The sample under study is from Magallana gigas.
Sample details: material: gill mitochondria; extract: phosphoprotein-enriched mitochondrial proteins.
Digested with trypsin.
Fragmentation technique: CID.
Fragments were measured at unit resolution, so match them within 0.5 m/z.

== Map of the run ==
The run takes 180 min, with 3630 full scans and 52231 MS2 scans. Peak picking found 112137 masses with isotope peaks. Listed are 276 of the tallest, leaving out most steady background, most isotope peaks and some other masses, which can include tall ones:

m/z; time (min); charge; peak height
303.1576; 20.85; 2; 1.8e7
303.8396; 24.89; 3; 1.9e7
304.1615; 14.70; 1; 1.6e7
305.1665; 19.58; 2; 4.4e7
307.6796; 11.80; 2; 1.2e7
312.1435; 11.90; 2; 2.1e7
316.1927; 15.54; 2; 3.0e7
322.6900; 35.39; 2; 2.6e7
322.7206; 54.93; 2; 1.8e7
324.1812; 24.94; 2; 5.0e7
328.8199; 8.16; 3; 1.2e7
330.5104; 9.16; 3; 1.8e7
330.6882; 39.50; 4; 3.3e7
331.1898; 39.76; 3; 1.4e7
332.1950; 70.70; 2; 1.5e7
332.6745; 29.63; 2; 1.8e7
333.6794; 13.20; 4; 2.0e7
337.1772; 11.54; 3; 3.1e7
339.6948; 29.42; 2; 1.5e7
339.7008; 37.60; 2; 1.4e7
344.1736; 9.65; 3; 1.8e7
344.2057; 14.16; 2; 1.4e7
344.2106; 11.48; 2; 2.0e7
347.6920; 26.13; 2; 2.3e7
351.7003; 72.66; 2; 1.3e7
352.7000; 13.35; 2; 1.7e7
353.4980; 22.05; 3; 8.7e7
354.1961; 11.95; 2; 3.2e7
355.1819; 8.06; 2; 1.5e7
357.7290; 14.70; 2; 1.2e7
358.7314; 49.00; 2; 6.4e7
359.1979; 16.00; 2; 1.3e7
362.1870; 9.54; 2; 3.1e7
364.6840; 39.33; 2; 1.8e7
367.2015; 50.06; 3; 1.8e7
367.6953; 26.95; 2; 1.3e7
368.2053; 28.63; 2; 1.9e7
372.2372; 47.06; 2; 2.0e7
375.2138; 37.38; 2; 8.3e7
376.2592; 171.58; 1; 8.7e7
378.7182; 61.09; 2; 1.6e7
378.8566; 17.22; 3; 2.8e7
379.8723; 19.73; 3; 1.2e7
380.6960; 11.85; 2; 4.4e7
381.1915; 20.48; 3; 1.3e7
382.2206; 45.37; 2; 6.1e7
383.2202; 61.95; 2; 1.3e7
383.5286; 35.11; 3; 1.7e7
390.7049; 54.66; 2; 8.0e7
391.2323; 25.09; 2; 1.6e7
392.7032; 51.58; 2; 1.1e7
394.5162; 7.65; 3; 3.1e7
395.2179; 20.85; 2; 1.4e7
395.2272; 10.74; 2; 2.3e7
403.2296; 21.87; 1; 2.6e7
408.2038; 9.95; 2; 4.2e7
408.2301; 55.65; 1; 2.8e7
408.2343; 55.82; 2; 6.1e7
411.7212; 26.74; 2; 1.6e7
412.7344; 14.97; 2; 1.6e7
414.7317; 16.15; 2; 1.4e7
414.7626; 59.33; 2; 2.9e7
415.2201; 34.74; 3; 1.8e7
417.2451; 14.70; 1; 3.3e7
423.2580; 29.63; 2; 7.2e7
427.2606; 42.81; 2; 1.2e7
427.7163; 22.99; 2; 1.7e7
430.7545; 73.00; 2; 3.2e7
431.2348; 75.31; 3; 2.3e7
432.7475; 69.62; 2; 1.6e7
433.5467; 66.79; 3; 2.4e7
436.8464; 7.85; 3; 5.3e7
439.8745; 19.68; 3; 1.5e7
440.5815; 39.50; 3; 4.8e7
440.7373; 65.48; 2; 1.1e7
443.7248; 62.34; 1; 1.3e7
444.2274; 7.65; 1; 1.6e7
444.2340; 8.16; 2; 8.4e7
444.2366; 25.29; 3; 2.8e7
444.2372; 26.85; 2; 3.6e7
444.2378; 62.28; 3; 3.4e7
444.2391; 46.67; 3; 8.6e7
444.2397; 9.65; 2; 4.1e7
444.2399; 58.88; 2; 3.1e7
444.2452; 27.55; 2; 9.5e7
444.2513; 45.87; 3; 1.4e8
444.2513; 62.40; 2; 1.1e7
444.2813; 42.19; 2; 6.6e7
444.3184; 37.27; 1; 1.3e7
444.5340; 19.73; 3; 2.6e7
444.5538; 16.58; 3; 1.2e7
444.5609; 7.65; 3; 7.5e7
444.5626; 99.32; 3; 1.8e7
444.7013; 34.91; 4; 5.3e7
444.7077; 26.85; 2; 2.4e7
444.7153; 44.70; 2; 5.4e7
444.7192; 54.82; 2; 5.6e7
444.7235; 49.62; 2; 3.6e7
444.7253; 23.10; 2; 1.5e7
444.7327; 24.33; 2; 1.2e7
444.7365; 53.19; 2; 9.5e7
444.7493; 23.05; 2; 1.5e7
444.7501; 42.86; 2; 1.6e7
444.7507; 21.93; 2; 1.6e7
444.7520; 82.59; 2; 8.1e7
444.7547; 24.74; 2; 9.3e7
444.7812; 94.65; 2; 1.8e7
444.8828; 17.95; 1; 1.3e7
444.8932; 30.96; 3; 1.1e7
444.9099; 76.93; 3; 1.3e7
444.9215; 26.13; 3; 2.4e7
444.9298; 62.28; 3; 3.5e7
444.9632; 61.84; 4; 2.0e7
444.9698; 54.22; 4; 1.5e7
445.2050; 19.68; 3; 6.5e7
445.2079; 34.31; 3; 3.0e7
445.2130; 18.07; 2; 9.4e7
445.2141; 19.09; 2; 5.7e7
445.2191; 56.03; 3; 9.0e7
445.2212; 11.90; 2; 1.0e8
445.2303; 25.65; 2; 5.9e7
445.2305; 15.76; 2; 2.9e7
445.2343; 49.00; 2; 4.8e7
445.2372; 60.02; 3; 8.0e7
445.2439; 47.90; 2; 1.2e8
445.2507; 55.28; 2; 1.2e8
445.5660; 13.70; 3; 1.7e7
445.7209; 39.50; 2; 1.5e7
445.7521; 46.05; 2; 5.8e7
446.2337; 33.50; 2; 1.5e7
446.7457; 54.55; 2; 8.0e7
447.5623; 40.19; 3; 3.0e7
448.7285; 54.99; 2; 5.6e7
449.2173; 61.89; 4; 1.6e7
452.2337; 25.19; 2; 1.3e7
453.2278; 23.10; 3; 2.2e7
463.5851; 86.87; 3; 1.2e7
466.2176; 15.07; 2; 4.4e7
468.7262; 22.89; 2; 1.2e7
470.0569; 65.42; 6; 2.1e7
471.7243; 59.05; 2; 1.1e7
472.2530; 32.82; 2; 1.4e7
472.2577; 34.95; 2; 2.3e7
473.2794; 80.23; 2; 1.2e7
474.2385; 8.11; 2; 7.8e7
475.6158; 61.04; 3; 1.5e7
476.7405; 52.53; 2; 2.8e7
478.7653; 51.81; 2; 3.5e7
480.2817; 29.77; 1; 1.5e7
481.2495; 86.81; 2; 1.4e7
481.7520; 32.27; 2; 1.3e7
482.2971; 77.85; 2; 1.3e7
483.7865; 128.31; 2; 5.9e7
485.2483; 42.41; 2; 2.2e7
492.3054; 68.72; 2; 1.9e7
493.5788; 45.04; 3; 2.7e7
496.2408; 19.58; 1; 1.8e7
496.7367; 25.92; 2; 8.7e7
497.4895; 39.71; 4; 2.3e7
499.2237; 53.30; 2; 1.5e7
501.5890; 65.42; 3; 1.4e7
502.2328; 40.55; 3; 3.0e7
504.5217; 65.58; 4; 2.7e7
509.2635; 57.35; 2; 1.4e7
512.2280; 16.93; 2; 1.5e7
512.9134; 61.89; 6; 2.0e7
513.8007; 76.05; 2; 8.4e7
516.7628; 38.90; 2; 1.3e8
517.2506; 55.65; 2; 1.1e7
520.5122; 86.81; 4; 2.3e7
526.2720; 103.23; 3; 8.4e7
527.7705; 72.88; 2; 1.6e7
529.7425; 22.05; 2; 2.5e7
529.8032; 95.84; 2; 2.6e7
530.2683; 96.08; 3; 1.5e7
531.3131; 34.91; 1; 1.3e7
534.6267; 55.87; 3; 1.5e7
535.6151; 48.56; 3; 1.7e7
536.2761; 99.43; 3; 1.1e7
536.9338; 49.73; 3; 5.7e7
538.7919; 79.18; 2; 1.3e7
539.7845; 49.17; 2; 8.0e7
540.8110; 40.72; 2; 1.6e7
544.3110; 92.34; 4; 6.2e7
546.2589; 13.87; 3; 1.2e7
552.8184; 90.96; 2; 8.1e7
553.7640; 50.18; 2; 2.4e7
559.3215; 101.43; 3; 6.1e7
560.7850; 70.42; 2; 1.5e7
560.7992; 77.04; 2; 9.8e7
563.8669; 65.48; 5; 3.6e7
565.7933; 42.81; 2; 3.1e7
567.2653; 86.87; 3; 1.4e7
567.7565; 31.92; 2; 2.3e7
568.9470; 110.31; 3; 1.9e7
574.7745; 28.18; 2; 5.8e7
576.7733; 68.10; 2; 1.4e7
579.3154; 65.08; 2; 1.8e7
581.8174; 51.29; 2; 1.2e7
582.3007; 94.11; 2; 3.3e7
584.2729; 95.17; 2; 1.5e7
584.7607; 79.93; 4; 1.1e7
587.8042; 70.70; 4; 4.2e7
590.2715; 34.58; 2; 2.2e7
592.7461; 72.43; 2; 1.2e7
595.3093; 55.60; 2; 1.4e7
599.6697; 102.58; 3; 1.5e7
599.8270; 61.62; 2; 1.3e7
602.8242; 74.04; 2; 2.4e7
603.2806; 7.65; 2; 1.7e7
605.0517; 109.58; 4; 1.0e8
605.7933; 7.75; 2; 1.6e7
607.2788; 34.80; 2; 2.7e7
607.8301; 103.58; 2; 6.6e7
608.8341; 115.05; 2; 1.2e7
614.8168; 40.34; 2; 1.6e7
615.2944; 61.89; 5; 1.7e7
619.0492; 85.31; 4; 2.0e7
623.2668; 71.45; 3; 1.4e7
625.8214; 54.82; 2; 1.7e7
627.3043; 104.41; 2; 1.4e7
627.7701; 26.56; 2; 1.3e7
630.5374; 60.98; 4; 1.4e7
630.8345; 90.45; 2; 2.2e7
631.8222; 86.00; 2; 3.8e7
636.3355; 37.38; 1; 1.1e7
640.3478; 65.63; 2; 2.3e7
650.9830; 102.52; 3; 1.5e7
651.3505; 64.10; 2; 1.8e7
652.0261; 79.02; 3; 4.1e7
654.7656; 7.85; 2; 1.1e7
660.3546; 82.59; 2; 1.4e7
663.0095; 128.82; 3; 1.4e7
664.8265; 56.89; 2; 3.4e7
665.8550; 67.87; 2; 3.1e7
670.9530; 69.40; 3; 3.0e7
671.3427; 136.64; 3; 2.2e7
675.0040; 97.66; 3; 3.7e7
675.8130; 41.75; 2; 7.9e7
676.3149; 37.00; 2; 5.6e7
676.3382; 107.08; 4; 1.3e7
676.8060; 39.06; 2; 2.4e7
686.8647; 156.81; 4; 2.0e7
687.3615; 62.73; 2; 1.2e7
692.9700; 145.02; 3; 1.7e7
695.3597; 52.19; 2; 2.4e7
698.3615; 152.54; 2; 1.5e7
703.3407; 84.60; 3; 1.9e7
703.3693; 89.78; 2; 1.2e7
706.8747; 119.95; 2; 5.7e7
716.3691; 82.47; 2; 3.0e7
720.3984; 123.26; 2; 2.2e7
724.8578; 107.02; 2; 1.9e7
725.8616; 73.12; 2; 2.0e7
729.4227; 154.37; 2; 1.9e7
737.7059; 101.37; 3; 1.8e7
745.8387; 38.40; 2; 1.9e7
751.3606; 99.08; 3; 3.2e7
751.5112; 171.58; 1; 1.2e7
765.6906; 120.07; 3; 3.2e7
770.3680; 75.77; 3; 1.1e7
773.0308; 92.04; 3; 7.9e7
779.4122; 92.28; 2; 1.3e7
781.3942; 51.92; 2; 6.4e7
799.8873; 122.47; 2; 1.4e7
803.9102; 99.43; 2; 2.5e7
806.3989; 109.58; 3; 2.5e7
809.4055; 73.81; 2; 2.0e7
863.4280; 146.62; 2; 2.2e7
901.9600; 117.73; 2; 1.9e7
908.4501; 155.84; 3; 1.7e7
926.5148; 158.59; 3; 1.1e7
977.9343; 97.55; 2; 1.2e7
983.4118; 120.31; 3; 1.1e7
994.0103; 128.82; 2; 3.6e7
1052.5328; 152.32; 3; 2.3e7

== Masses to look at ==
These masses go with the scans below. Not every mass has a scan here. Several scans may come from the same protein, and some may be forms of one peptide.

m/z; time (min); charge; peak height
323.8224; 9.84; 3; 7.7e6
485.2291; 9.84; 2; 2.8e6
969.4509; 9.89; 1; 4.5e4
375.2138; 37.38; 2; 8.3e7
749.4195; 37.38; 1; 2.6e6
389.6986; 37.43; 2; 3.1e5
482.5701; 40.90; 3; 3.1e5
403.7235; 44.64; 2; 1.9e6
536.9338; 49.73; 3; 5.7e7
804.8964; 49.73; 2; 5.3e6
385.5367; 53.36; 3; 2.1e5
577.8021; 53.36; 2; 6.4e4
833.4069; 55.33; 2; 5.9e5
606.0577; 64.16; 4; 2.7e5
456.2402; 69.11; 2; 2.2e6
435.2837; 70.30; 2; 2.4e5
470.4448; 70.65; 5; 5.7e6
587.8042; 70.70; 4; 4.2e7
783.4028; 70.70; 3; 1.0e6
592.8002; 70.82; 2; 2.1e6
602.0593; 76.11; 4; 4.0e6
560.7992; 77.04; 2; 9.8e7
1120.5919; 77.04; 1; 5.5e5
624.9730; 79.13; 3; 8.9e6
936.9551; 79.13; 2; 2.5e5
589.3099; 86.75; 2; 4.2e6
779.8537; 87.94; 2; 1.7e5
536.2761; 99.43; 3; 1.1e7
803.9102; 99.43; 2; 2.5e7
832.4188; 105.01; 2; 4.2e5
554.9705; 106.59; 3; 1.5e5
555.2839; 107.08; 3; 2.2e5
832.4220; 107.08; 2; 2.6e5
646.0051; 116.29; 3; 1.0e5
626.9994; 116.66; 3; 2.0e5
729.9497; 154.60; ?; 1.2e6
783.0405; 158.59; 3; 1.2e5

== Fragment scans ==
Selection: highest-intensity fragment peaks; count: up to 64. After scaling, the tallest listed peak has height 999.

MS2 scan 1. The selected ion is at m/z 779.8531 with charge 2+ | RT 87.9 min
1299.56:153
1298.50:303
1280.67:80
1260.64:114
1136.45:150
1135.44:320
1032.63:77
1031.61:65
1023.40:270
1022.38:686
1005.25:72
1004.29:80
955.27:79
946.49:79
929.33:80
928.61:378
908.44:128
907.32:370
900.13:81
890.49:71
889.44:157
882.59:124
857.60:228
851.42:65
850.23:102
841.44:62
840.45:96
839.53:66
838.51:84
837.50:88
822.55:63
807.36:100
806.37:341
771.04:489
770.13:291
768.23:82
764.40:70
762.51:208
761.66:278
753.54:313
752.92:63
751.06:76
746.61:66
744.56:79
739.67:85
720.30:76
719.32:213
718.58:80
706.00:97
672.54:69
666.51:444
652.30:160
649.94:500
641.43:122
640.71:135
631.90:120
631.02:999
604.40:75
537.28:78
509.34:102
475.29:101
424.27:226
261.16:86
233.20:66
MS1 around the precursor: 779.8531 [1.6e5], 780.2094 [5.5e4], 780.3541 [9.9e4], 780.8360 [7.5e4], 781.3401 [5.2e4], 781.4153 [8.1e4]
Candidates:
1) FIYLDTSDEDNAR (0.99)
From: Protein disulfide-isomerase (A0A8W8IB15, Magallana gigas)
Fragment annotation: y4 = 475.29; y5 +E = 604.40; y6 +D = 719.32; y7 +S = 806.37; y8 +T = 907.32; y9 +D = 1022.38; y10 +L = 1135.44; y11 +Y = 1298.50; y11²⁺ = 649.94; b2 +FI = 261.16; b3 +Y = 424.27; b4 +L = 537.28; b5 +D = 652.30; b6 +T = 753.54; b7 +S = 840.45; y8-H2O = 889.44; y9-H2O = 1004.29; y11-H2O²⁺ = 640.71; a2 = 233.20; a4 = 509.34; precursor-H2O²⁺ = 771.04; y6 13C = 720.30; y7 13C = 807.36; b7 13C = 841.44; y8-H2O 13C = 890.49; y8 13C = 908.44; y9 13C = 1023.40; y10 13C = 1136.45; y11 13C = 1299.56

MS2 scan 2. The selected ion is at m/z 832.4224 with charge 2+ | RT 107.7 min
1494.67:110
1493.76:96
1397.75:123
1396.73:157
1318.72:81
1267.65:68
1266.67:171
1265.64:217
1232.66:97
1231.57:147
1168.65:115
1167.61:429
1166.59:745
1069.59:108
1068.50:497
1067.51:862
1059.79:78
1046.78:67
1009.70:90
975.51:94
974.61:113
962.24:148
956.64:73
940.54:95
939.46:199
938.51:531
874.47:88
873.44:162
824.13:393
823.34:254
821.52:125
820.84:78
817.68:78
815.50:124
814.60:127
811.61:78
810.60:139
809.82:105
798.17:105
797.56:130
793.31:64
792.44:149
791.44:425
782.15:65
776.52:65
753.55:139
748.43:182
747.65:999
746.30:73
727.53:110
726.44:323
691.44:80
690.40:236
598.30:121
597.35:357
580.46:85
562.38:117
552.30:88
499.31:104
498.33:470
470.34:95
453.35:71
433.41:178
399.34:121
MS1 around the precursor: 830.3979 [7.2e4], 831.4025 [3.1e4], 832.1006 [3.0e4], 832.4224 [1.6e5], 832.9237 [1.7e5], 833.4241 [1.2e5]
Candidates:
1) [+57.0215]-LPMVVEFTQESAQK (0.90)
From: Protein disulfide-isomerase (A0A8W8IB15, Magallana gigas)
Fragment annotation: y4 = 433.41; y5 +E = 562.38; y6 +Q = 690.40; y7 +T = 791.44; y8 +F = 938.51; y9 +E = 1067.51; y10 +V = 1166.59; y11 +V = 1265.64; y12 +M = 1396.73; y13 +P = 1493.76; y13²⁺ = 747.65; b3 +[+57.0215]-LPM = 399.34; b4 +V = 498.33; b5 +V = 597.35; b6 +E = 726.44; b7 +F = 873.44; b8 +T = 974.61; b10 +QE = 1231.57; b11 +S = 1318.72; b8-H2O = 956.64; a4 = 470.34; precursor-H2O²⁺ = 823.34; b4 13C = 499.31; b5 13C = 598.30; y6 13C = 691.44; b6 13C = 727.53; y7 13C = 792.44; b7 13C = 874.47; y8 13C = 939.46; y9 13C = 1068.50; y10 13C = 1167.61; b10 13C = 1232.66; y11 13C = 1266.67; y12 13C = 1397.75; y13 13C = 1494.67

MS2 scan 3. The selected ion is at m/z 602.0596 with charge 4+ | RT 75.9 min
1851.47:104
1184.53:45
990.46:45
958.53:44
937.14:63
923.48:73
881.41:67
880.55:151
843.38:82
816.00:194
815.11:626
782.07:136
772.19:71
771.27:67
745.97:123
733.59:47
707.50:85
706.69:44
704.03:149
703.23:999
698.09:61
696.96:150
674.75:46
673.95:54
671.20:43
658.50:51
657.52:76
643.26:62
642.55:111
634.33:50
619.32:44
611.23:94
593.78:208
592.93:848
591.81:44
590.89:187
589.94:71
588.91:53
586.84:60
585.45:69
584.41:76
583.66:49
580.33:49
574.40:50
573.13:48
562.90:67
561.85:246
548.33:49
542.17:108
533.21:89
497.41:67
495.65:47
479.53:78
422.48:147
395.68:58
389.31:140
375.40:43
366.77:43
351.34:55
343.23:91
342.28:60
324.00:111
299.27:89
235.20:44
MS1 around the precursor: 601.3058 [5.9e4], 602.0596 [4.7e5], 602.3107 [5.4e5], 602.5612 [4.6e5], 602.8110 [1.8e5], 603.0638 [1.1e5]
Candidates:
1) [+57.0215]-LKPHLMSEEVPEDWDAKPVK (0.65)
2) LKPH[+57.0215]LMSEEVPEDWDAKPVK (0.10)
3) LK[+57.0215]PHLMSEEVPEDWDAKPVK (0.10)
Too few site-determining ions to place the modification firmly.
From: Protein disulfide-isomerase (A0A8W8IB15, Magallana gigas)
Fragment annotation under the best match: y3 +PVK = 343.23; y5 +AK = 542.17; y6 +D = 657.52; y7 +W = 843.38; y8 +D = 958.53; y10 +PE = 1184.53; y10²⁺ = 592.93; y10³⁺ = 395.68; y11²⁺ +V = 642.55; y12²⁺ +E = 706.69; y13²⁺ +E = 771.27; y14²⁺ +S = 815.11; y15²⁺ +M = 880.55; y16²⁺ +L = 937.14; y18³⁺ +PH = 703.23; y19³⁺ +K = 745.97; b2 +[+57.0215]-LK = 299.27; b4 +PH = 533.21; b5²⁺ +L = 324.00; b6²⁺ +M = 389.31; b8²⁺ +SE = 497.41; b9²⁺ +E = 561.85; b10²⁺ +V = 611.23; b13²⁺ +PED = 782.07; b15-H2O²⁺ = 923.48; y7²⁺ or y11-H2O³⁺ = 422.48

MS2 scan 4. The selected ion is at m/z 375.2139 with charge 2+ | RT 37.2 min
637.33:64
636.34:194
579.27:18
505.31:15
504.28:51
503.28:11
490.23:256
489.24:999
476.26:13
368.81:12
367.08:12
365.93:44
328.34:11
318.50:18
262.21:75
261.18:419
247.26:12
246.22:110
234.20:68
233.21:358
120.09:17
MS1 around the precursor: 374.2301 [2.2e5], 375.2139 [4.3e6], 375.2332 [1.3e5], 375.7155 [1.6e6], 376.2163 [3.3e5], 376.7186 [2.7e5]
Candidates:
1) IFGGEVK (0.95)
From: Protein disulfide-isomerase (A0A8W8IB15, Magallana gigas)
Fragment annotation: y2 +VK = 246.22; y5 +GGE = 489.24; y6 +F = 636.34; b2 +IF = 261.18; b5 +GGE = 504.28; a2 = 233.21; imm(F) = 120.09; y5 13C = 490.23; b5 13C = 505.31; y6 13C = 637.33

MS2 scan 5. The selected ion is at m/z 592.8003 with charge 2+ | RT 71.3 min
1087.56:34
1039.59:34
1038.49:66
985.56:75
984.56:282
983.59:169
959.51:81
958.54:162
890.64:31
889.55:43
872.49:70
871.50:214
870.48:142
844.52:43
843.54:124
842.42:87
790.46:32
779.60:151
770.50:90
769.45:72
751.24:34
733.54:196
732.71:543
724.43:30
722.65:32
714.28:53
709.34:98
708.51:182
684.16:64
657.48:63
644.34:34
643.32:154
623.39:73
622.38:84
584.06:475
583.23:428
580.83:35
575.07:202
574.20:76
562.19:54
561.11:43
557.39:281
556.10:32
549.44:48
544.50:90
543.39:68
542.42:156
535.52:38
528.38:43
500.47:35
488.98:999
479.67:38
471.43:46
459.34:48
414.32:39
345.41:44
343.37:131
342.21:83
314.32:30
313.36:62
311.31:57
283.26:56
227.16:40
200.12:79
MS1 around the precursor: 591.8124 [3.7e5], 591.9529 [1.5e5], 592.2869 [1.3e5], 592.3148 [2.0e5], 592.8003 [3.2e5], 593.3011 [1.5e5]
Candidates:
1) PEDWDAKPVK (0.99)
From: Protein disulfide-isomerase (A0A8W8IB15, Magallana gigas)
Fragment annotation: y3 +PVK = 343.37; y4 +K = 471.43; y5 +A = 542.42; y6 +D = 657.48; y7 +W = 843.54; y8 +D = 958.54; y9 +E = 1087.56; y9²⁺ = 544.50; b2 +PE = 227.16; b3 +D = 342.21; b4 +W = 528.38; b5 +D = 643.32; b6 +A = 714.28; b7 +K = 842.42; b9 +PV = 1038.49; precursor-H2O²⁺ = 584.06; y5 13C = 543.39; b5 13C = 644.34; y7 13C = 844.52; y8 13C = 959.51; b9 13C = 1039.59

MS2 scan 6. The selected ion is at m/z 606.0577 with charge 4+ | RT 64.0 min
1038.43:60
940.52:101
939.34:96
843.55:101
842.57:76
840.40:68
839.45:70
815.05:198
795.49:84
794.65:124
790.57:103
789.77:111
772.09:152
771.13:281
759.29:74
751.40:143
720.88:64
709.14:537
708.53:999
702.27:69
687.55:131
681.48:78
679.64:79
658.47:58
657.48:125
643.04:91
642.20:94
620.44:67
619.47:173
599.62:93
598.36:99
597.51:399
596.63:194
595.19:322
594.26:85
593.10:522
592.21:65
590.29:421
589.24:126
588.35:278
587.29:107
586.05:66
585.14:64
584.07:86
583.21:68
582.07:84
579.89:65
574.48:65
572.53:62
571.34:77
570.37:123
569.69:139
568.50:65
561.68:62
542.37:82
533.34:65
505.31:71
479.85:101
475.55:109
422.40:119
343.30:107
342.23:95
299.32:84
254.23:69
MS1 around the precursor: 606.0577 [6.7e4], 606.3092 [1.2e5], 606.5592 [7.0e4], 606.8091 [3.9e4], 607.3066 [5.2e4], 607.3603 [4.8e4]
Compared with scan 5, the neutral mass is about 1236.62 Da heavier. Recurring here: scan 5's y3, y5, y6 and y7.
Candidates:
1) [+57.0215]-LKPHLM[+15.9949]SEEVPEDWDAKPVK (0.65)
2) LKPH[+57.0215]LM[+15.9949]SEEVPEDWDAKPVK (0.10)
3) LK[+57.0215]PHLM[+15.9949]SEEVPEDWDAKPVK (0.05)
Too few site-determining ions to place the modification firmly.
From: Protein disulfide-isomerase (A0A8W8IB15, Magallana gigas)
Fragment annotation under the best match: y3 +PVK = 343.30; y5 +AK = 542.37; y6 +D = 657.48; y7 +W = 843.55; y7²⁺ = 422.40; y8²⁺ +D = 479.85; y10²⁺ +PE = 593.10; y11²⁺ +V = 642.20; y14²⁺ +SEE = 815.05; y18³⁺ = 708.53; b2 +[+57.0215]-LK = 299.32; b4 +PH = 533.34; b9²⁺ = 569.69; b10²⁺ +V = 619.47; b13²⁺ +PED = 789.77; b15²⁺ or y8-H2O = 940.52; y6 13C = 658.47

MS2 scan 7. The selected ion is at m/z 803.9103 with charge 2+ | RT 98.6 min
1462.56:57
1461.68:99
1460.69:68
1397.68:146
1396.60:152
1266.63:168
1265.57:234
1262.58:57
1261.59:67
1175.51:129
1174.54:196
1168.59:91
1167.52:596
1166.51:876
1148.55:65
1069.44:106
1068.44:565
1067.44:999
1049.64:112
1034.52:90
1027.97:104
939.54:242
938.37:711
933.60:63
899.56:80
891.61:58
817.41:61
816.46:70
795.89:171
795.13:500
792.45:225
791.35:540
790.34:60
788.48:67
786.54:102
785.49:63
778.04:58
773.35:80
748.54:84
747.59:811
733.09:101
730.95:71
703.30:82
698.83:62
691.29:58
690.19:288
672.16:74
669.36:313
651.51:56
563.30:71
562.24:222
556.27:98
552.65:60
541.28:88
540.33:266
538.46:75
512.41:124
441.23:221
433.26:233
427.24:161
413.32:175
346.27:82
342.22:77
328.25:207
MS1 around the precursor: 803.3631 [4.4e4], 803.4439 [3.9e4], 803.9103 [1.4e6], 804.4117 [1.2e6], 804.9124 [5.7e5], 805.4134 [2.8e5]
Against scan 2, this peptide measures about 57.02 Da lighter. The peaks in common include scan 2's y6, y7, y8, y9, y10, y11, y12 and y13²⁺. Moved by the same mass: scan 2's b3 to 342.22, b4 to 441.23, b5 to 540.33, b6 to 669.36, b7 to 816.46.
Candidates:
1) LPMVVEFTQESAQK (0.99)
From: Protein disulfide-isomerase (A0A8W8IB15, Magallana gigas)
Fragment annotation: y3 +AQK = 346.27; y4 +S = 433.26; y5 +E = 562.24; y6 +Q = 690.19; y7 +T = 791.35; y8 +F = 938.37; y9 +E = 1067.44; y10 +V = 1166.51; y11 +V = 1265.57; y12 +M = 1396.60; y12²⁺ = 698.83; y13²⁺ +P = 747.59; b3 +LPM = 342.22; b4 +V = 441.23; b5 +V = 540.33; b6 +E = 669.36; b7 +F = 816.46; b10 +TQE = 1174.54; b11 +S = 1261.59; b13 +AQ = 1460.69; y3-H2O = 328.25; y7-H2O = 773.35; y10-H2O = 1148.55; b8-H2O = 899.56; a7 = 788.48; precursor-H2O²⁺ = 795.13; b5 13C = 541.28; y5 13C = 563.30; y6 13C = 691.29; y7 13C = 792.45; y8 13C = 939.54; y9 13C = 1068.44; y10 13C = 1167.52; b10 13C = 1175.51; b11 13C = 1262.58; y11 13C = 1266.63; y12 13C = 1397.68

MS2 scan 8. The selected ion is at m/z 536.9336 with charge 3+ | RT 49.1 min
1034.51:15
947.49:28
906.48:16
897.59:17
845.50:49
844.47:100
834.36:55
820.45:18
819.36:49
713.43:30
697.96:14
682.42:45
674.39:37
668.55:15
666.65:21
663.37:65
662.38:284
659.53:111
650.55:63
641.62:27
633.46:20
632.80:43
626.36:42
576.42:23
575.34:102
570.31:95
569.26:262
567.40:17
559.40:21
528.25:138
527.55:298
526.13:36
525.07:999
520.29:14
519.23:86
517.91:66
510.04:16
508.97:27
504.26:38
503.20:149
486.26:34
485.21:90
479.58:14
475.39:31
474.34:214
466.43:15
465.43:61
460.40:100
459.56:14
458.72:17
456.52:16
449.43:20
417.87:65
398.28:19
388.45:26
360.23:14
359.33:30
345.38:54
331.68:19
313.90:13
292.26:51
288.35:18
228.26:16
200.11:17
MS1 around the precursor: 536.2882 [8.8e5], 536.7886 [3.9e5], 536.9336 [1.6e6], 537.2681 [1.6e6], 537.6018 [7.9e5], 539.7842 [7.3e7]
Candidates:
1) YKPDTNDLSTEAVR (0.99)
From: Protein disulfide-isomerase (A0A8W8IB15, Magallana gigas)
Fragment annotation: y3 +AVR = 345.38; y4 +E = 474.34; y5 +T = 575.34; y6 +S = 662.38; y7²⁺ +L = 388.45; y9²⁺ +ND = 503.20; b2 +YK = 292.26; b7 = 834.36; b7²⁺ = 417.87; b8 +L = 947.49; b9 +S = 1034.51; b9²⁺ = 517.91; b11²⁺ +TE = 632.80; b10-H2O²⁺ = 559.40; y12²⁺ or b12-H2O²⁺ = 659.53; y4 13C = 475.39; y5 13C = 576.42; y6 13C = 663.37

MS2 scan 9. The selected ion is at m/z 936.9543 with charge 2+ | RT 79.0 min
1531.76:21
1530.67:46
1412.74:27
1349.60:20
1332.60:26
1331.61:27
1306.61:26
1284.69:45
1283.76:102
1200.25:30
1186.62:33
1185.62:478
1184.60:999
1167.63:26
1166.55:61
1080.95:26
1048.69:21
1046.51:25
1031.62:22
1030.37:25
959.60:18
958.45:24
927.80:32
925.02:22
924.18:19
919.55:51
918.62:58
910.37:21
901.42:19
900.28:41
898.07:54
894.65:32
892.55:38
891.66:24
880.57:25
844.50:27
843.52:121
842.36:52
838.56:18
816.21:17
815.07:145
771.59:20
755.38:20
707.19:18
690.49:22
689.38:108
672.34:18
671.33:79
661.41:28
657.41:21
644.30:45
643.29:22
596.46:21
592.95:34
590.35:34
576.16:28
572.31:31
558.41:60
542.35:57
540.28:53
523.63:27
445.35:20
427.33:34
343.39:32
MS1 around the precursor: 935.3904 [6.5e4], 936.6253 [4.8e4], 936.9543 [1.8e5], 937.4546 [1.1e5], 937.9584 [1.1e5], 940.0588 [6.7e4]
Against scan 5, the neutral mass is about 688.31 Da heavier. Shared peaks include scan 5's y3, y5, y6, y7 and y8. Moved by the same mass: scan 5's b3 to 1030.37 (b9 here), b5 to 1331.61 (b11 here), b7 to 1530.67 (b13 here).
Candidates:
1) LMSEEVPEDWDAKPVK (0.99)
From: Protein disulfide-isomerase (A0A8W8IB15, Magallana gigas)
Fragment annotation: y3 +PVK = 343.39; y5 +AK = 542.35; y6 +D = 657.41; y7 +W = 843.52; y8 +D = 958.45; y10 +PE = 1184.60; y10²⁺ = 592.95; y11 +V = 1283.76; y12 +E = 1412.74; y13²⁺ +E = 771.59; y14²⁺ +S = 815.07; y15²⁺ +M = 880.57; b5 = 590.35; b6 +V = 689.38; b9 +PED = 1030.37; b11 +WD = 1331.61; b13 +AK = 1530.67; y10-H2O = 1166.55; b5-H2O = 572.31; b6-H2O = 671.33; a6 = 661.41; b6-H2O 13C = 672.34; b6 13C = 690.49; y7 13C = 844.50; y8 13C = 959.60; y10 13C = 1185.62; y11 13C = 1284.69; b11 13C = 1332.60; b13 13C = 1531.76

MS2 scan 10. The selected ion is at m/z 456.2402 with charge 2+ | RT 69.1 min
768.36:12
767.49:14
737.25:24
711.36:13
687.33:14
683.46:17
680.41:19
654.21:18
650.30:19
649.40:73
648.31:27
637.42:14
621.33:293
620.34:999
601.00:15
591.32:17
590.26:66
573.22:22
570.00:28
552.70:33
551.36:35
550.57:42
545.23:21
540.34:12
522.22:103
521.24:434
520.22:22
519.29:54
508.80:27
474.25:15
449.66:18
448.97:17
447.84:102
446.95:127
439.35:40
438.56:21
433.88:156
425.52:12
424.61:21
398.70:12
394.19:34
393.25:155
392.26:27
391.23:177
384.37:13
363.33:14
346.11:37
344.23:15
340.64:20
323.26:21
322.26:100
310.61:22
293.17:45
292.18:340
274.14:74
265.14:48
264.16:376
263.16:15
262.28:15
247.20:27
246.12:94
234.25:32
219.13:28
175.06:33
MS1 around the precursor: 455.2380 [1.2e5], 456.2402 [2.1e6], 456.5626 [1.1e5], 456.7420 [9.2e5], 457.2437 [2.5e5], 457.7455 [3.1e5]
Candidates:
1) [+57.0215]-SFVQAFR (0.85)
From: Protein disulfide-isomerase (A0A8W8IB15, Magallana gigas)
Fragment annotation: y1 +R = 175.06; y2 +F = 322.26; y3 +A = 393.25; y4 +Q = 521.24; y5 +V = 620.34; b2 +[+57.0215]-SF = 292.18; b3 +V = 391.23; b4 +Q = 519.29; b5 +A = 590.26; b6 +F = 737.25; b2-H2O = 274.14; b5-NH3 = 573.22; a2 = 264.16; b3 13C = 392.26; y3 13C = 394.19; b4 13C = 520.22; y4 13C = 522.22; b5 13C = 591.32; y5 13C = 621.33

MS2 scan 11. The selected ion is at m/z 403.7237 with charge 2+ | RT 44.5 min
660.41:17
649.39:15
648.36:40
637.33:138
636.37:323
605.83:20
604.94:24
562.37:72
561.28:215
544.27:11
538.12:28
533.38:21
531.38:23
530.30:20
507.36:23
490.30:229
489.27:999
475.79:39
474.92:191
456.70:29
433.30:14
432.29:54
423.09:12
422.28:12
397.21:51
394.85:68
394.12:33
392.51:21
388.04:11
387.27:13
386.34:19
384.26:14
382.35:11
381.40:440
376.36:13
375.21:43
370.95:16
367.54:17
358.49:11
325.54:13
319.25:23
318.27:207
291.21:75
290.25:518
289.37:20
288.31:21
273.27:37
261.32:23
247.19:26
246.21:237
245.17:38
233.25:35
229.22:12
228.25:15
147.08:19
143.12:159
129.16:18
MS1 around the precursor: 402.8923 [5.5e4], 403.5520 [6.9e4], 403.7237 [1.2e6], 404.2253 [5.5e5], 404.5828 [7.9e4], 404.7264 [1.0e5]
Against scan 4, this peptide measures about 57.02 Da heavier. The peaks in common include scan 4's y2, y5 and y6. Moved by the same mass: that scan's b2 to 318.27, b5 to 561.28.
Candidates:
1) [+57.0215]-IFGGEVK (0.75)
From: Protein disulfide-isomerase (A0A8W8IB15, Magallana gigas), if the peptide is right
Fragment annotation: y2 +VK = 246.21; y5 +GGE = 489.27; y5²⁺ = 245.17; y6 +F = 636.37; b2 +[+57.0215]-IF = 318.27; b5 +GGE = 561.28; a1 = 143.12; a2 = 290.25; precursor-H2O²⁺ = 394.85; y5 13C = 490.30; b5 13C = 562.37; y6 13C = 637.33

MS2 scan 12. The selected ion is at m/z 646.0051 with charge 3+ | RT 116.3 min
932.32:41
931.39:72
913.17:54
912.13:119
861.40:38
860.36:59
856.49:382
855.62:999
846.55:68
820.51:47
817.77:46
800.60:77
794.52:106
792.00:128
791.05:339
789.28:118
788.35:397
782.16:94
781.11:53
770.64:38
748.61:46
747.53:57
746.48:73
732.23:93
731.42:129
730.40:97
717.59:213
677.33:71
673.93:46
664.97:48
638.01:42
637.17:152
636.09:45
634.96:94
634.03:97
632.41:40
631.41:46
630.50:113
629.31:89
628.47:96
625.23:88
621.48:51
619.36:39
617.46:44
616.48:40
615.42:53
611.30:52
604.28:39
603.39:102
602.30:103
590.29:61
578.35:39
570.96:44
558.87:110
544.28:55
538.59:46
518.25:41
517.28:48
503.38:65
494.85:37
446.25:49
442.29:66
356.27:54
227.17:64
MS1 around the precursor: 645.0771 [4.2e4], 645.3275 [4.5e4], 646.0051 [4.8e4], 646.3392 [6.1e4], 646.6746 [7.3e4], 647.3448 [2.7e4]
Candidates:
1) ILEFFGLK[+57.0215]AEEC[+57.0215]PAVR (0.70)
From: Protein disulfide-isomerase (A0A8W8IB15, Magallana gigas), if the peptide is right
Fragment annotation: y4 = 442.29; y5 +C[+57.0215] = 602.30; y6 +E = 731.42; y7 +E = 860.36; y8 +A = 931.39; y9²⁺ +K[+57.0215] = 558.87; y10²⁺ +L = 615.42; y12²⁺ +FG = 717.59; y13²⁺ +F = 791.05; y14²⁺ +E = 855.62; y15²⁺ +L = 912.13; b2 +IL = 227.17; b3 +E = 356.27; b7 = 820.51; y7 13C = 861.40; y8 13C = 932.32

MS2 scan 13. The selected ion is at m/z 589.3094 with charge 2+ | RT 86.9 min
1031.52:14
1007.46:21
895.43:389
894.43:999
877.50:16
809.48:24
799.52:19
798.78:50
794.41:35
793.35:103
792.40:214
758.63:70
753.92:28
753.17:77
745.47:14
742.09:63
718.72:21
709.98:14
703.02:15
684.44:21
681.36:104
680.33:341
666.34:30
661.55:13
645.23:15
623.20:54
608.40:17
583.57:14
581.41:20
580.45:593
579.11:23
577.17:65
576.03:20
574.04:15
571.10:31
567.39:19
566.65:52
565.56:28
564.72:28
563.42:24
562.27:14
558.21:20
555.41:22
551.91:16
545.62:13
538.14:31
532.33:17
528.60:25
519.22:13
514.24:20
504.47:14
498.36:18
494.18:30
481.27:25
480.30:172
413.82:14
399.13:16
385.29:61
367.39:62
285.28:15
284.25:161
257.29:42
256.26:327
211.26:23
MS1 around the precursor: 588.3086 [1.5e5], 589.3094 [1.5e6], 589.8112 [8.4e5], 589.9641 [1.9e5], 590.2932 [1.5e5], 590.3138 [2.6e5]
Candidates:
1) [+57.0215]-LITLGEDMTK (0.85)
From: Protein disulfide-isomerase (A0A8W8IB15, Magallana gigas)
Fragment annotation: y4 = 494.18; y5 +E = 623.20; y6 +G = 680.33; y7 +L = 793.35; y8 +T = 894.43; y9 +I = 1007.46; b2 +[+57.0215]-LI = 284.25; b3 +T = 385.29; b5 +LG = 555.41; b6 +E = 684.44; b9 +DMT = 1031.52; b3-H2O = 367.39; b4-H2O = 480.30; b6-H2O = 666.34; a2 = 256.26; precursor-H2O²⁺ = 580.45; y6 13C = 681.36; y7 13C = 794.41; y8 13C = 895.43

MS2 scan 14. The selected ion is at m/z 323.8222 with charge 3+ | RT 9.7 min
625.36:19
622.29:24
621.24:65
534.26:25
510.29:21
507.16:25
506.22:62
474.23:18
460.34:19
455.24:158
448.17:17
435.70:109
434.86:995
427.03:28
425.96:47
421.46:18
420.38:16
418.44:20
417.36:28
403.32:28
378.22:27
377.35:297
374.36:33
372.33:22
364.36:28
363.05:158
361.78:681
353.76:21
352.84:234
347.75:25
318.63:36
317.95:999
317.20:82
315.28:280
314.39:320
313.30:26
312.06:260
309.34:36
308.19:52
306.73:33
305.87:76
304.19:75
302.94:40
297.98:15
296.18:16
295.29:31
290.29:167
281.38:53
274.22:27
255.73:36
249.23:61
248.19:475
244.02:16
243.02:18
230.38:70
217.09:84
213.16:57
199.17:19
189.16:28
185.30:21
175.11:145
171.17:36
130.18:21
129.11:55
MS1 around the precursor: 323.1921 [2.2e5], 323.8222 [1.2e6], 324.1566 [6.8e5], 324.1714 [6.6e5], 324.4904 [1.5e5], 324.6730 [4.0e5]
Candidates:
1) TDKDFDTK (0.99)
From: Protein disulfide-isomerase (A0A8W8IB15, Magallana gigas)
Fragment annotation: y2 +TK = 248.19; y3 +D = 363.05; y4 +F = 510.29; y6²⁺ +KD = 377.35; y7²⁺ +D = 434.86; y7³⁺ = 290.29; b2 +TD = 217.09; b6²⁺ = 361.78; b6-H2O²⁺ = 352.84; a3 = 317.20; precursor-H2O³⁺ = 317.95

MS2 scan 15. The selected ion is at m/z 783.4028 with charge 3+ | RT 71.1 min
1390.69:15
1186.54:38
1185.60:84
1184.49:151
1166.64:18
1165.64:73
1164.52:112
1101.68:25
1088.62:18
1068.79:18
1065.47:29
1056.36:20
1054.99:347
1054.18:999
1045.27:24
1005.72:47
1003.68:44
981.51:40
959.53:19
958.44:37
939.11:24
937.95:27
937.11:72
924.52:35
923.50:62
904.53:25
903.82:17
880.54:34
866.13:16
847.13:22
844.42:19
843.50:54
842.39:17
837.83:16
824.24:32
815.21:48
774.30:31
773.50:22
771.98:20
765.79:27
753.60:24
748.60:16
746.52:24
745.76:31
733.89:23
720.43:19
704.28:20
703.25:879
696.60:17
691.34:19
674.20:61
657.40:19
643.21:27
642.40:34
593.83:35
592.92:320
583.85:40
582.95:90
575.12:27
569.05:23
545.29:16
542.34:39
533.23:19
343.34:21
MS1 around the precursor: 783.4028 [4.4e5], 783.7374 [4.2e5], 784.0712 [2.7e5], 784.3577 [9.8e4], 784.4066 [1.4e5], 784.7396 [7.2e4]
Compared with scan 9, the neutral mass is about 475.29 Da heavier. The peaks in common include that scan's y5, y7, y8, y10, y10²⁺ and y15²⁺. Shifted by that mass: scan 9's b5 to 1065.47 (b9 here), b6 to 1164.52 (b10 here).
Candidates:
1) LKPHLMSEEVPEDWDAKPVK (0.99)
From: Protein disulfide-isomerase (A0A8W8IB15, Magallana gigas)
Fragment annotation: y5 = 542.34; y7 +WD = 843.50; y8 +D = 958.44; y10 +PE = 1184.49; y10²⁺ = 592.92; y11²⁺ +V = 642.40; y15²⁺ = 880.54; y16²⁺ +L = 937.11; y18²⁺ +PH = 1054.18; y18³⁺ = 703.25; b9 = 1065.47; b10 +V = 1164.52; b10²⁺ = 582.95; b12 +PE = 1390.69; b17²⁺ = 1003.68; b19²⁺ +PV = 1101.68; y7 13C = 844.42; y8 13C = 959.53; b10 13C = 1165.64; y10 13C = 1185.60

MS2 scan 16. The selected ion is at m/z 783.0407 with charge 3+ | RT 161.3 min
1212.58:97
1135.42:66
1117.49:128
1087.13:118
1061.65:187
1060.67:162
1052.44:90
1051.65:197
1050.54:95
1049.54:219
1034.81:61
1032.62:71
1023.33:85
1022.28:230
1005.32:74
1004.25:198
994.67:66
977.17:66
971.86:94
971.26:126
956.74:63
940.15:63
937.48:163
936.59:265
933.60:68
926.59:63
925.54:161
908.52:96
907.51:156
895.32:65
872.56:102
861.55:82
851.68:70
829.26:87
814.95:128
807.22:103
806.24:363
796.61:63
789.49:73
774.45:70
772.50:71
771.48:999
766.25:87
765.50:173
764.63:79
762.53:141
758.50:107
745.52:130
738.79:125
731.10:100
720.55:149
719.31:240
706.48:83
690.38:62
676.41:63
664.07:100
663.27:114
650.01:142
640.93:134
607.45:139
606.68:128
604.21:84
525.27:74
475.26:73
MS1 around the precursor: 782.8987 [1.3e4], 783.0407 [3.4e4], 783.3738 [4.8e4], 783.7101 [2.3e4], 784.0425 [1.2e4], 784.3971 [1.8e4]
Compared with scan 1, the neutral mass is about 788.41 Da heavier. Recurring here: scan 1's y4, y5, y6, y7, y8, y9, y10 and y11²⁺. Shifted by that mass: scan 1's b2 to 1049.54 (b9 here), b3 to 1212.58 (b10 here).
Candidates:
1) DFKGEVLFIYLDTSDEDNAR (0.99)
From: Protein disulfide-isomerase (A0A8W8IB15, Magallana gigas)
Fragment annotation: y4 = 475.26; y5 +E = 604.21; y6 +D = 719.31; y7 +S = 806.24; y8 +T = 907.51; y9 +D = 1022.28; y10 +L = 1135.42; y11²⁺ +Y = 650.01; y12²⁺ +I = 706.48; b6 = 676.41; b7 +L = 789.49; b8 +F = 936.59; b9 +I = 1049.54; b9²⁺ = 525.27; b10 +Y = 1212.58; b10²⁺ = 606.68; b11²⁺ +L = 663.27; b13²⁺ +DT = 771.48; b14²⁺ +S = 814.95; b15²⁺ +D = 872.56; b17²⁺ +ED = 994.67; b18²⁺ +N = 1051.65; b19²⁺ +A = 1087.13; b9-NH3 = 1032.62; b13-H2O²⁺ = 762.53; y7 13C = 807.22; y8 13C = 908.52; b8 13C = 937.48; y9 13C = 1023.33; b9 13C = 1050.54

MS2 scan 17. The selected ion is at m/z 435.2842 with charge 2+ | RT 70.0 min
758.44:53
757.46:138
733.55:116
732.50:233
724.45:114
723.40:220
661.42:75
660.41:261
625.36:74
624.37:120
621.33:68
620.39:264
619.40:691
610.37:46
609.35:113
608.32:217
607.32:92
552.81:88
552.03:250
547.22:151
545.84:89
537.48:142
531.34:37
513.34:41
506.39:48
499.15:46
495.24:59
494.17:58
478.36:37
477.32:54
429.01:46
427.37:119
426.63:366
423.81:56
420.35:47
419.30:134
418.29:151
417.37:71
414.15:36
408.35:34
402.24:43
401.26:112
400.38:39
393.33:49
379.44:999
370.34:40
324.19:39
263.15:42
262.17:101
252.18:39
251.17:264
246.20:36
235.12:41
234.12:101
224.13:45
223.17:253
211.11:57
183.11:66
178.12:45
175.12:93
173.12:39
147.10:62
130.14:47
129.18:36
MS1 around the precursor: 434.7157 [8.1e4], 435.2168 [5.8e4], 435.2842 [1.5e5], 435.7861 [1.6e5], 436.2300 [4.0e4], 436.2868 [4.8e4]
Candidates:
1) HILLFVK (0.99)
From: Protein disulfide-isomerase (A0A8W8IB15, Magallana gigas)
Fragment annotation: y1 +K = 147.10; y2 +V = 246.20; y3 +F = 393.33; y4 +L = 506.39; y5 +L = 619.40; y6 +I = 732.50; b2 +HI = 251.17; b4 +LL = 477.32; b5 +F = 624.37; b6 +V = 723.40; y1-H2O = 129.18; y1-NH3 = 130.14; a2 = 223.17; precursor-H2O²⁺ = 426.63; y5 13C = 620.39; b6 13C = 724.45; y6 13C = 733.55

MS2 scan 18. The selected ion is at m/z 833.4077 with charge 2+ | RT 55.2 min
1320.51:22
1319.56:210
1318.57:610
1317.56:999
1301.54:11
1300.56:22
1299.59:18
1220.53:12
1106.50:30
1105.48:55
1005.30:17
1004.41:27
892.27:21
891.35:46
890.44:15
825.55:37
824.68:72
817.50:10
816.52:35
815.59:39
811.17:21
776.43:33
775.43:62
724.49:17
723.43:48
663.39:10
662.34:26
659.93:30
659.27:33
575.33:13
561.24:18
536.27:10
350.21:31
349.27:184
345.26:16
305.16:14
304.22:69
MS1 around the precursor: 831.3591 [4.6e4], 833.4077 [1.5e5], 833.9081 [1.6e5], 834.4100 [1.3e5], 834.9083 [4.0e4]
Relative to scan 8, this peptide measures about 57.02 Da heavier. The peaks in common include scan 8's y3 and y5. Shifted by that mass: that scan's b2 to 349.27, b7 to 891.35.
Candidates:
1) [+57.0215]-YKPDTNDLSTEAVR (0.85)
From: Protein disulfide-isomerase (A0A8W8IB15, Magallana gigas)
Fragment annotation: y3 +AVR = 345.26; y5 +TE = 575.33; y7 +LS = 775.43; y10 +TND = 1105.48; y12 +PD = 1317.56; y12²⁺ = 659.27; y13²⁺ +K = 723.43; b2 +[+57.0215]-YK = 349.27; b4 +PD = 561.24; b7 +TND = 891.35; y12-H2O = 1299.59; y12-NH3 = 1300.56; b2 13C = 350.21; b7 13C = 892.27; y10 13C = 1106.50; y12-NH3 13C = 1301.54; y12 13C = 1318.57

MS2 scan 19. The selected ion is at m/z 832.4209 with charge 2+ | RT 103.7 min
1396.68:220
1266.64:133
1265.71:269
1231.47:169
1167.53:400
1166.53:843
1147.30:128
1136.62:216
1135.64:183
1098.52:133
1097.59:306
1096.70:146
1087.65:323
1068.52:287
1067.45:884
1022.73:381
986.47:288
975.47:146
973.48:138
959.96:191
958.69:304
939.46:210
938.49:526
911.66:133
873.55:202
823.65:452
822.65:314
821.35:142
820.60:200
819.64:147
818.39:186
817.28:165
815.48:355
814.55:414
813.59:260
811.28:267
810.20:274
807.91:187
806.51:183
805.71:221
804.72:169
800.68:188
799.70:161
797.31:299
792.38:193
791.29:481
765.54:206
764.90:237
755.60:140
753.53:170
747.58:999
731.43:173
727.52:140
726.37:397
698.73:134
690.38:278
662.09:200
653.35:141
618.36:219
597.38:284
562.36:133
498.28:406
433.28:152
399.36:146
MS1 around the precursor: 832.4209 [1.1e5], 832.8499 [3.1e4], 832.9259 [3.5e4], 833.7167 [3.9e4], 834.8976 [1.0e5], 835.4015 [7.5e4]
Same precursor as scan 2, but 4 min earlier. The peaks in common include scan 2's y6, y7, y8, y9, y10, y11, y12 and y13²⁺.
Candidates:
1) [+57.0215]-LPMVVEFTQESAQK (0.85)
From: Protein disulfide-isomerase (A0A8W8IB15, Magallana gigas)
Fragment annotation: y4 = 433.28; y5 +E = 562.36; y6 +Q = 690.38; y7 +T = 791.29; y8 +F = 938.49; y9 +E = 1067.45; y10 +V = 1166.53; y11 +V = 1265.71; y12 +M = 1396.68; y13²⁺ +P = 747.58; b3 +[+57.0215]-LPM = 399.36; b4 +V = 498.28; b5 +V = 597.38; b6 +E = 726.37; b7 +F = 873.55; b10 +TQE = 1231.47; precursor-H2O²⁺ = 823.65; b6 13C = 727.52; y7 13C = 792.38; y8 13C = 939.46; y9 13C = 1068.52; y10 13C = 1167.53; y11 13C = 1266.64

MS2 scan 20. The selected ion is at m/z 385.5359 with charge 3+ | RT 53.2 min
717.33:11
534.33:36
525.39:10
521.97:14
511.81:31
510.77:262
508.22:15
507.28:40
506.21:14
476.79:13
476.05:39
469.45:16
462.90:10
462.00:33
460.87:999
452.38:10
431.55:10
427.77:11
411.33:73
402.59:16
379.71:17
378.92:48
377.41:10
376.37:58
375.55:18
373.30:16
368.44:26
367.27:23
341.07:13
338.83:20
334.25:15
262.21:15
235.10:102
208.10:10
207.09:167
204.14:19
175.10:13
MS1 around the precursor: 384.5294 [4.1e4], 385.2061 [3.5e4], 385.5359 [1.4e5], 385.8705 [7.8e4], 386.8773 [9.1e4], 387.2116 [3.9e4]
Candidates:
1) SFVQAFRDGK (0.99)
From: Protein disulfide-isomerase (A0A8W8IB15, Magallana gigas)
Fragment annotation: y7²⁺ = 411.33; y8²⁺ +V = 460.87; y9²⁺ +F = 534.33; b2 +SF = 235.10; a2 = 207.09

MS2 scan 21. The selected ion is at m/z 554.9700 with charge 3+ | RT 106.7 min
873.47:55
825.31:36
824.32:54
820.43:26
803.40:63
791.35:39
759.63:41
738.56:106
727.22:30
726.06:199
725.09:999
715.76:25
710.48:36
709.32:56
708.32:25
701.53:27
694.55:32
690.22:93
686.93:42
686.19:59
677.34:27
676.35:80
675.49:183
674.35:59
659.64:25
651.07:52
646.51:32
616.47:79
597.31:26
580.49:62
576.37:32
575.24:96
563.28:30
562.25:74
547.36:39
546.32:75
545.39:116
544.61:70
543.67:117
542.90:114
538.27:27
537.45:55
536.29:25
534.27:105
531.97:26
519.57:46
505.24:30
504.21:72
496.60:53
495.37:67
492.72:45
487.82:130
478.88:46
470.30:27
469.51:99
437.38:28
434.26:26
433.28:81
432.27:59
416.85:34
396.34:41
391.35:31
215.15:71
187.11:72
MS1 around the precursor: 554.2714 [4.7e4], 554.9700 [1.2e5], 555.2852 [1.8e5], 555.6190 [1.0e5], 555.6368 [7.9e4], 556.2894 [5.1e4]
Candidates:
1) TLVGKN[+0.9840]FVEVALDEK (0.95)
From: Protein disulfide-isomerase (A0A8W8IB15, Magallana gigas)
Fragment annotation: y4 = 504.21; y5 +A = 575.24; y6 +V = 674.35; y7 +E = 803.40; y12²⁺ = 675.49; y13²⁺ +V = 725.09; b2 +TL = 215.15; y4 13C = 505.24; y5 13C = 576.37

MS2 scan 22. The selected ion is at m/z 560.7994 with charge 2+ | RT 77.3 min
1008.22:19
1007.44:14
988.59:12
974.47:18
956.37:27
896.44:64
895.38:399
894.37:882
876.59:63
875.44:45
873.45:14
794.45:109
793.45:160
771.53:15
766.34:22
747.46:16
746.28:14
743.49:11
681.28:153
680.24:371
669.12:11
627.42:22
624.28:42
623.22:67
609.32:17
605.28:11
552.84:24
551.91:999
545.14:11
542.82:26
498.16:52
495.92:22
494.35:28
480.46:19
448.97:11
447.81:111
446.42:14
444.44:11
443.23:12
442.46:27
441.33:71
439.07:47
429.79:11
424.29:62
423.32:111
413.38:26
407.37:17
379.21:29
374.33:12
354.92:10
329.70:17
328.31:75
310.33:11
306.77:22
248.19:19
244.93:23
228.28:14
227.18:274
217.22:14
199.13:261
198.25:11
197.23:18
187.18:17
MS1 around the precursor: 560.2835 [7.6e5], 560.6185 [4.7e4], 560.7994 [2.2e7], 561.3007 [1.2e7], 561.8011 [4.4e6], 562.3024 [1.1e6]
Relative to scan 13, the neutral mass is about 57.02 Da lighter. The peaks in common include scan 13's y4, y5, y6, y7 and y8. Shifted by that mass: that scan's b2 to 227.18, b3 to 328.31, b5 to 498.16, b6 to 627.42.
Candidates:
1) LITLGEDMTK (0.99)
From: Protein disulfide-isomerase (A0A8W8IB15, Magallana gigas)
Fragment annotation: y3 +MTK = 379.21; y4 +D = 494.35; y5 +E = 623.22; y6 +G = 680.24; y7 +L = 793.45; y8 +T = 894.37; y8²⁺ = 447.81; b2 +LI = 227.18; b3 +T = 328.31; b4 +L = 441.33; b5 +G = 498.16; b6 +E = 627.42; y8-H2O = 876.59; b4-H2O = 423.32; b9-H2O = 956.37; a2 = 199.13; a4 = 413.38; precursor-H2O²⁺ = 551.91; b4 13C = 442.46; y6 13C = 681.28; y8 13C = 895.38

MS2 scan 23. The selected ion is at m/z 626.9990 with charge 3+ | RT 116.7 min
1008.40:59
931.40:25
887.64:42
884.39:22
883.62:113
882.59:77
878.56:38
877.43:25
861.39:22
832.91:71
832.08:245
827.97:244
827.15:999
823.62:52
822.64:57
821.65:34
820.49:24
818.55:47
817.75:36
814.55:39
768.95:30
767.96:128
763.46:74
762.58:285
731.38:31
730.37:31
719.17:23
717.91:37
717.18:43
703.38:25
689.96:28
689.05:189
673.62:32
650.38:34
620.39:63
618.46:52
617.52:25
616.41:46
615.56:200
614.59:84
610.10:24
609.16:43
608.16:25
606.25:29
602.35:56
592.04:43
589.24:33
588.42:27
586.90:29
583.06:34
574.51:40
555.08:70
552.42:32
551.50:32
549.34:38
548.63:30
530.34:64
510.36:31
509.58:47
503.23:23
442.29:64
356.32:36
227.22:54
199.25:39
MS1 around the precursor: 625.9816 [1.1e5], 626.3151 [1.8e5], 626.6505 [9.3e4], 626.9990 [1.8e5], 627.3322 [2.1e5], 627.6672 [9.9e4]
Candidates:
1) ILEFFGLKAEEC[+57.0215]PAVR (0.99)
From: Protein disulfide-isomerase (A0A8W8IB15, Magallana gigas)
Fragment annotation: y4 = 442.29; y5 +C[+57.0215] = 602.35; y8 +AEE = 931.40; y9²⁺ +K = 530.34; y10²⁺ +L = 586.90; y11²⁺ +G = 615.56; y12²⁺ +F = 689.05; y13²⁺ +F = 762.58; y14²⁺ +E = 827.15; y15²⁺ +L = 883.62; b2 +IL = 227.22; b3 +E = 356.32; b4 +F = 503.23; b5 +F = 650.38; b7 +GL = 820.49; b13²⁺ = 767.96; a2 = 199.25

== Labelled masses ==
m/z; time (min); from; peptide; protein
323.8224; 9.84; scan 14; TDKDFDTK; Protein disulfide-isomerase (A0A8W8IB15)
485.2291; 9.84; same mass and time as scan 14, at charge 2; TDKDFDTK; Protein disulfide-isomerase (A0A8W8IB15)
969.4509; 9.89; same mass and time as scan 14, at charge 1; TDKDFDTK; Protein disulfide-isomerase (A0A8W8IB15)
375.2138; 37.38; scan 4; IFGGEVK; Protein disulfide-isomerase (A0A8W8IB15)
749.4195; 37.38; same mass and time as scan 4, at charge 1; IFGGEVK; Protein disulfide-isomerase (A0A8W8IB15)
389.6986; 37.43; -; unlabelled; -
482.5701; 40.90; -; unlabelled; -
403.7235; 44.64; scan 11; [+57.0215]-IFGGEVK (uncertain); Protein disulfide-isomerase (A0A8W8IB15), if the peptide is right
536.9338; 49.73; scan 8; YKPDTNDLSTEAVR; Protein disulfide-isomerase (A0A8W8IB15)
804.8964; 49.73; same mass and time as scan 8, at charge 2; YKPDTNDLSTEAVR; Protein disulfide-isomerase (A0A8W8IB15)
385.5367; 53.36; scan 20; SFVQAFRDGK; Protein disulfide-isomerase (A0A8W8IB15)
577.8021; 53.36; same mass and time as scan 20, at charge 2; SFVQAFRDGK; Protein disulfide-isomerase (A0A8W8IB15)
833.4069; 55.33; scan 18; [+57.0215]-YKPDTNDLSTEAVR; Protein disulfide-isomerase (A0A8W8IB15)
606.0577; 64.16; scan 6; [+57.0215]-LKPHLM[+15.9949]SEEVPEDWDAKPVK (site uncertain); Protein disulfide-isomerase (A0A8W8IB15)
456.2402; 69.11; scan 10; [+57.0215]-SFVQAFR; Protein disulfide-isomerase (A0A8W8IB15)
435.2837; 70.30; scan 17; HILLFVK; Protein disulfide-isomerase (A0A8W8IB15)
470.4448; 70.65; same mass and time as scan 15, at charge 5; LKPHLMSEEVPEDWDAKPVK; Protein disulfide-isomerase (A0A8W8IB15)
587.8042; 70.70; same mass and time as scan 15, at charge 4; LKPHLMSEEVPEDWDAKPVK; Protein disulfide-isomerase (A0A8W8IB15)
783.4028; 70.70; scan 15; LKPHLMSEEVPEDWDAKPVK; Protein disulfide-isomerase (A0A8W8IB15)
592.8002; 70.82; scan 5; PEDWDAKPVK; Protein disulfide-isomerase (A0A8W8IB15)
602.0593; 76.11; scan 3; [+57.0215]-LKPHLMSEEVPEDWDAKPVK (site uncertain); Protein disulfide-isomerase (A0A8W8IB15)
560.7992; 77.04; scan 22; LITLGEDMTK; Protein disulfide-isomerase (A0A8W8IB15)
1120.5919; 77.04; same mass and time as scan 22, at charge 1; LITLGEDMTK; Protein disulfide-isomerase (A0A8W8IB15)
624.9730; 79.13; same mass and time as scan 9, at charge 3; LMSEEVPEDWDAKPVK; Protein disulfide-isomerase (A0A8W8IB15)
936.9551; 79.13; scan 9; LMSEEVPEDWDAKPVK; Protein disulfide-isomerase (A0A8W8IB15)
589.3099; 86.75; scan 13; [+57.0215]-LITLGEDMTK; Protein disulfide-isomerase (A0A8W8IB15)
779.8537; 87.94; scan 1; FIYLDTSDEDNAR; Protein disulfide-isomerase (A0A8W8IB15)
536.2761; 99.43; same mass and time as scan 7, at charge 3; LPMVVEFTQESAQK; Protein disulfide-isomerase (A0A8W8IB15)
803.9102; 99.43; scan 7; LPMVVEFTQESAQK; Protein disulfide-isomerase (A0A8W8IB15)
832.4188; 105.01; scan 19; [+57.0215]-LPMVVEFTQESAQK; Protein disulfide-isomerase (A0A8W8IB15)
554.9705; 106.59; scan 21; TLVGKN[+0.9840]FVEVALDEK; Protein disulfide-isomerase (A0A8W8IB15)
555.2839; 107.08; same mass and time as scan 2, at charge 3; [+57.0215]-LPMVVEFTQESAQK; Protein disulfide-isomerase (A0A8W8IB15)
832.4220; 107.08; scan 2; [+57.0215]-LPMVVEFTQESAQK; Protein disulfide-isomerase (A0A8W8IB15)
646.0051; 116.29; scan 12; ILEFFGLK[+57.0215]AEEC[+57.0215]PAVR (uncertain); Protein disulfide-isomerase (A0A8W8IB15), if the peptide is right
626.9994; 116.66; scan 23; ILEFFGLKAEEC[+57.0215]PAVR; Protein disulfide-isomerase (A0A8W8IB15)
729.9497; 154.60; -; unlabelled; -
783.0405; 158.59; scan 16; DFKGEVLFIYLDTSDEDNAR; Protein disulfide-isomerase (A0A8W8IB15)

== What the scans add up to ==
- Scans 1, 2, 3, 4, 5, 6, 7, 8, 9, 10, 13, 14, 15, 16, 17, 18, 19, 20, 21, 22 and 23: 15 peptides of Protein disulfide-isomerase (A0A8W8IB15, Magallana gigas). These scans cover residues 229-249, 251-257, 259-266 and 276-380 of its 495 residues. Scans 11 and 12 may belong here too.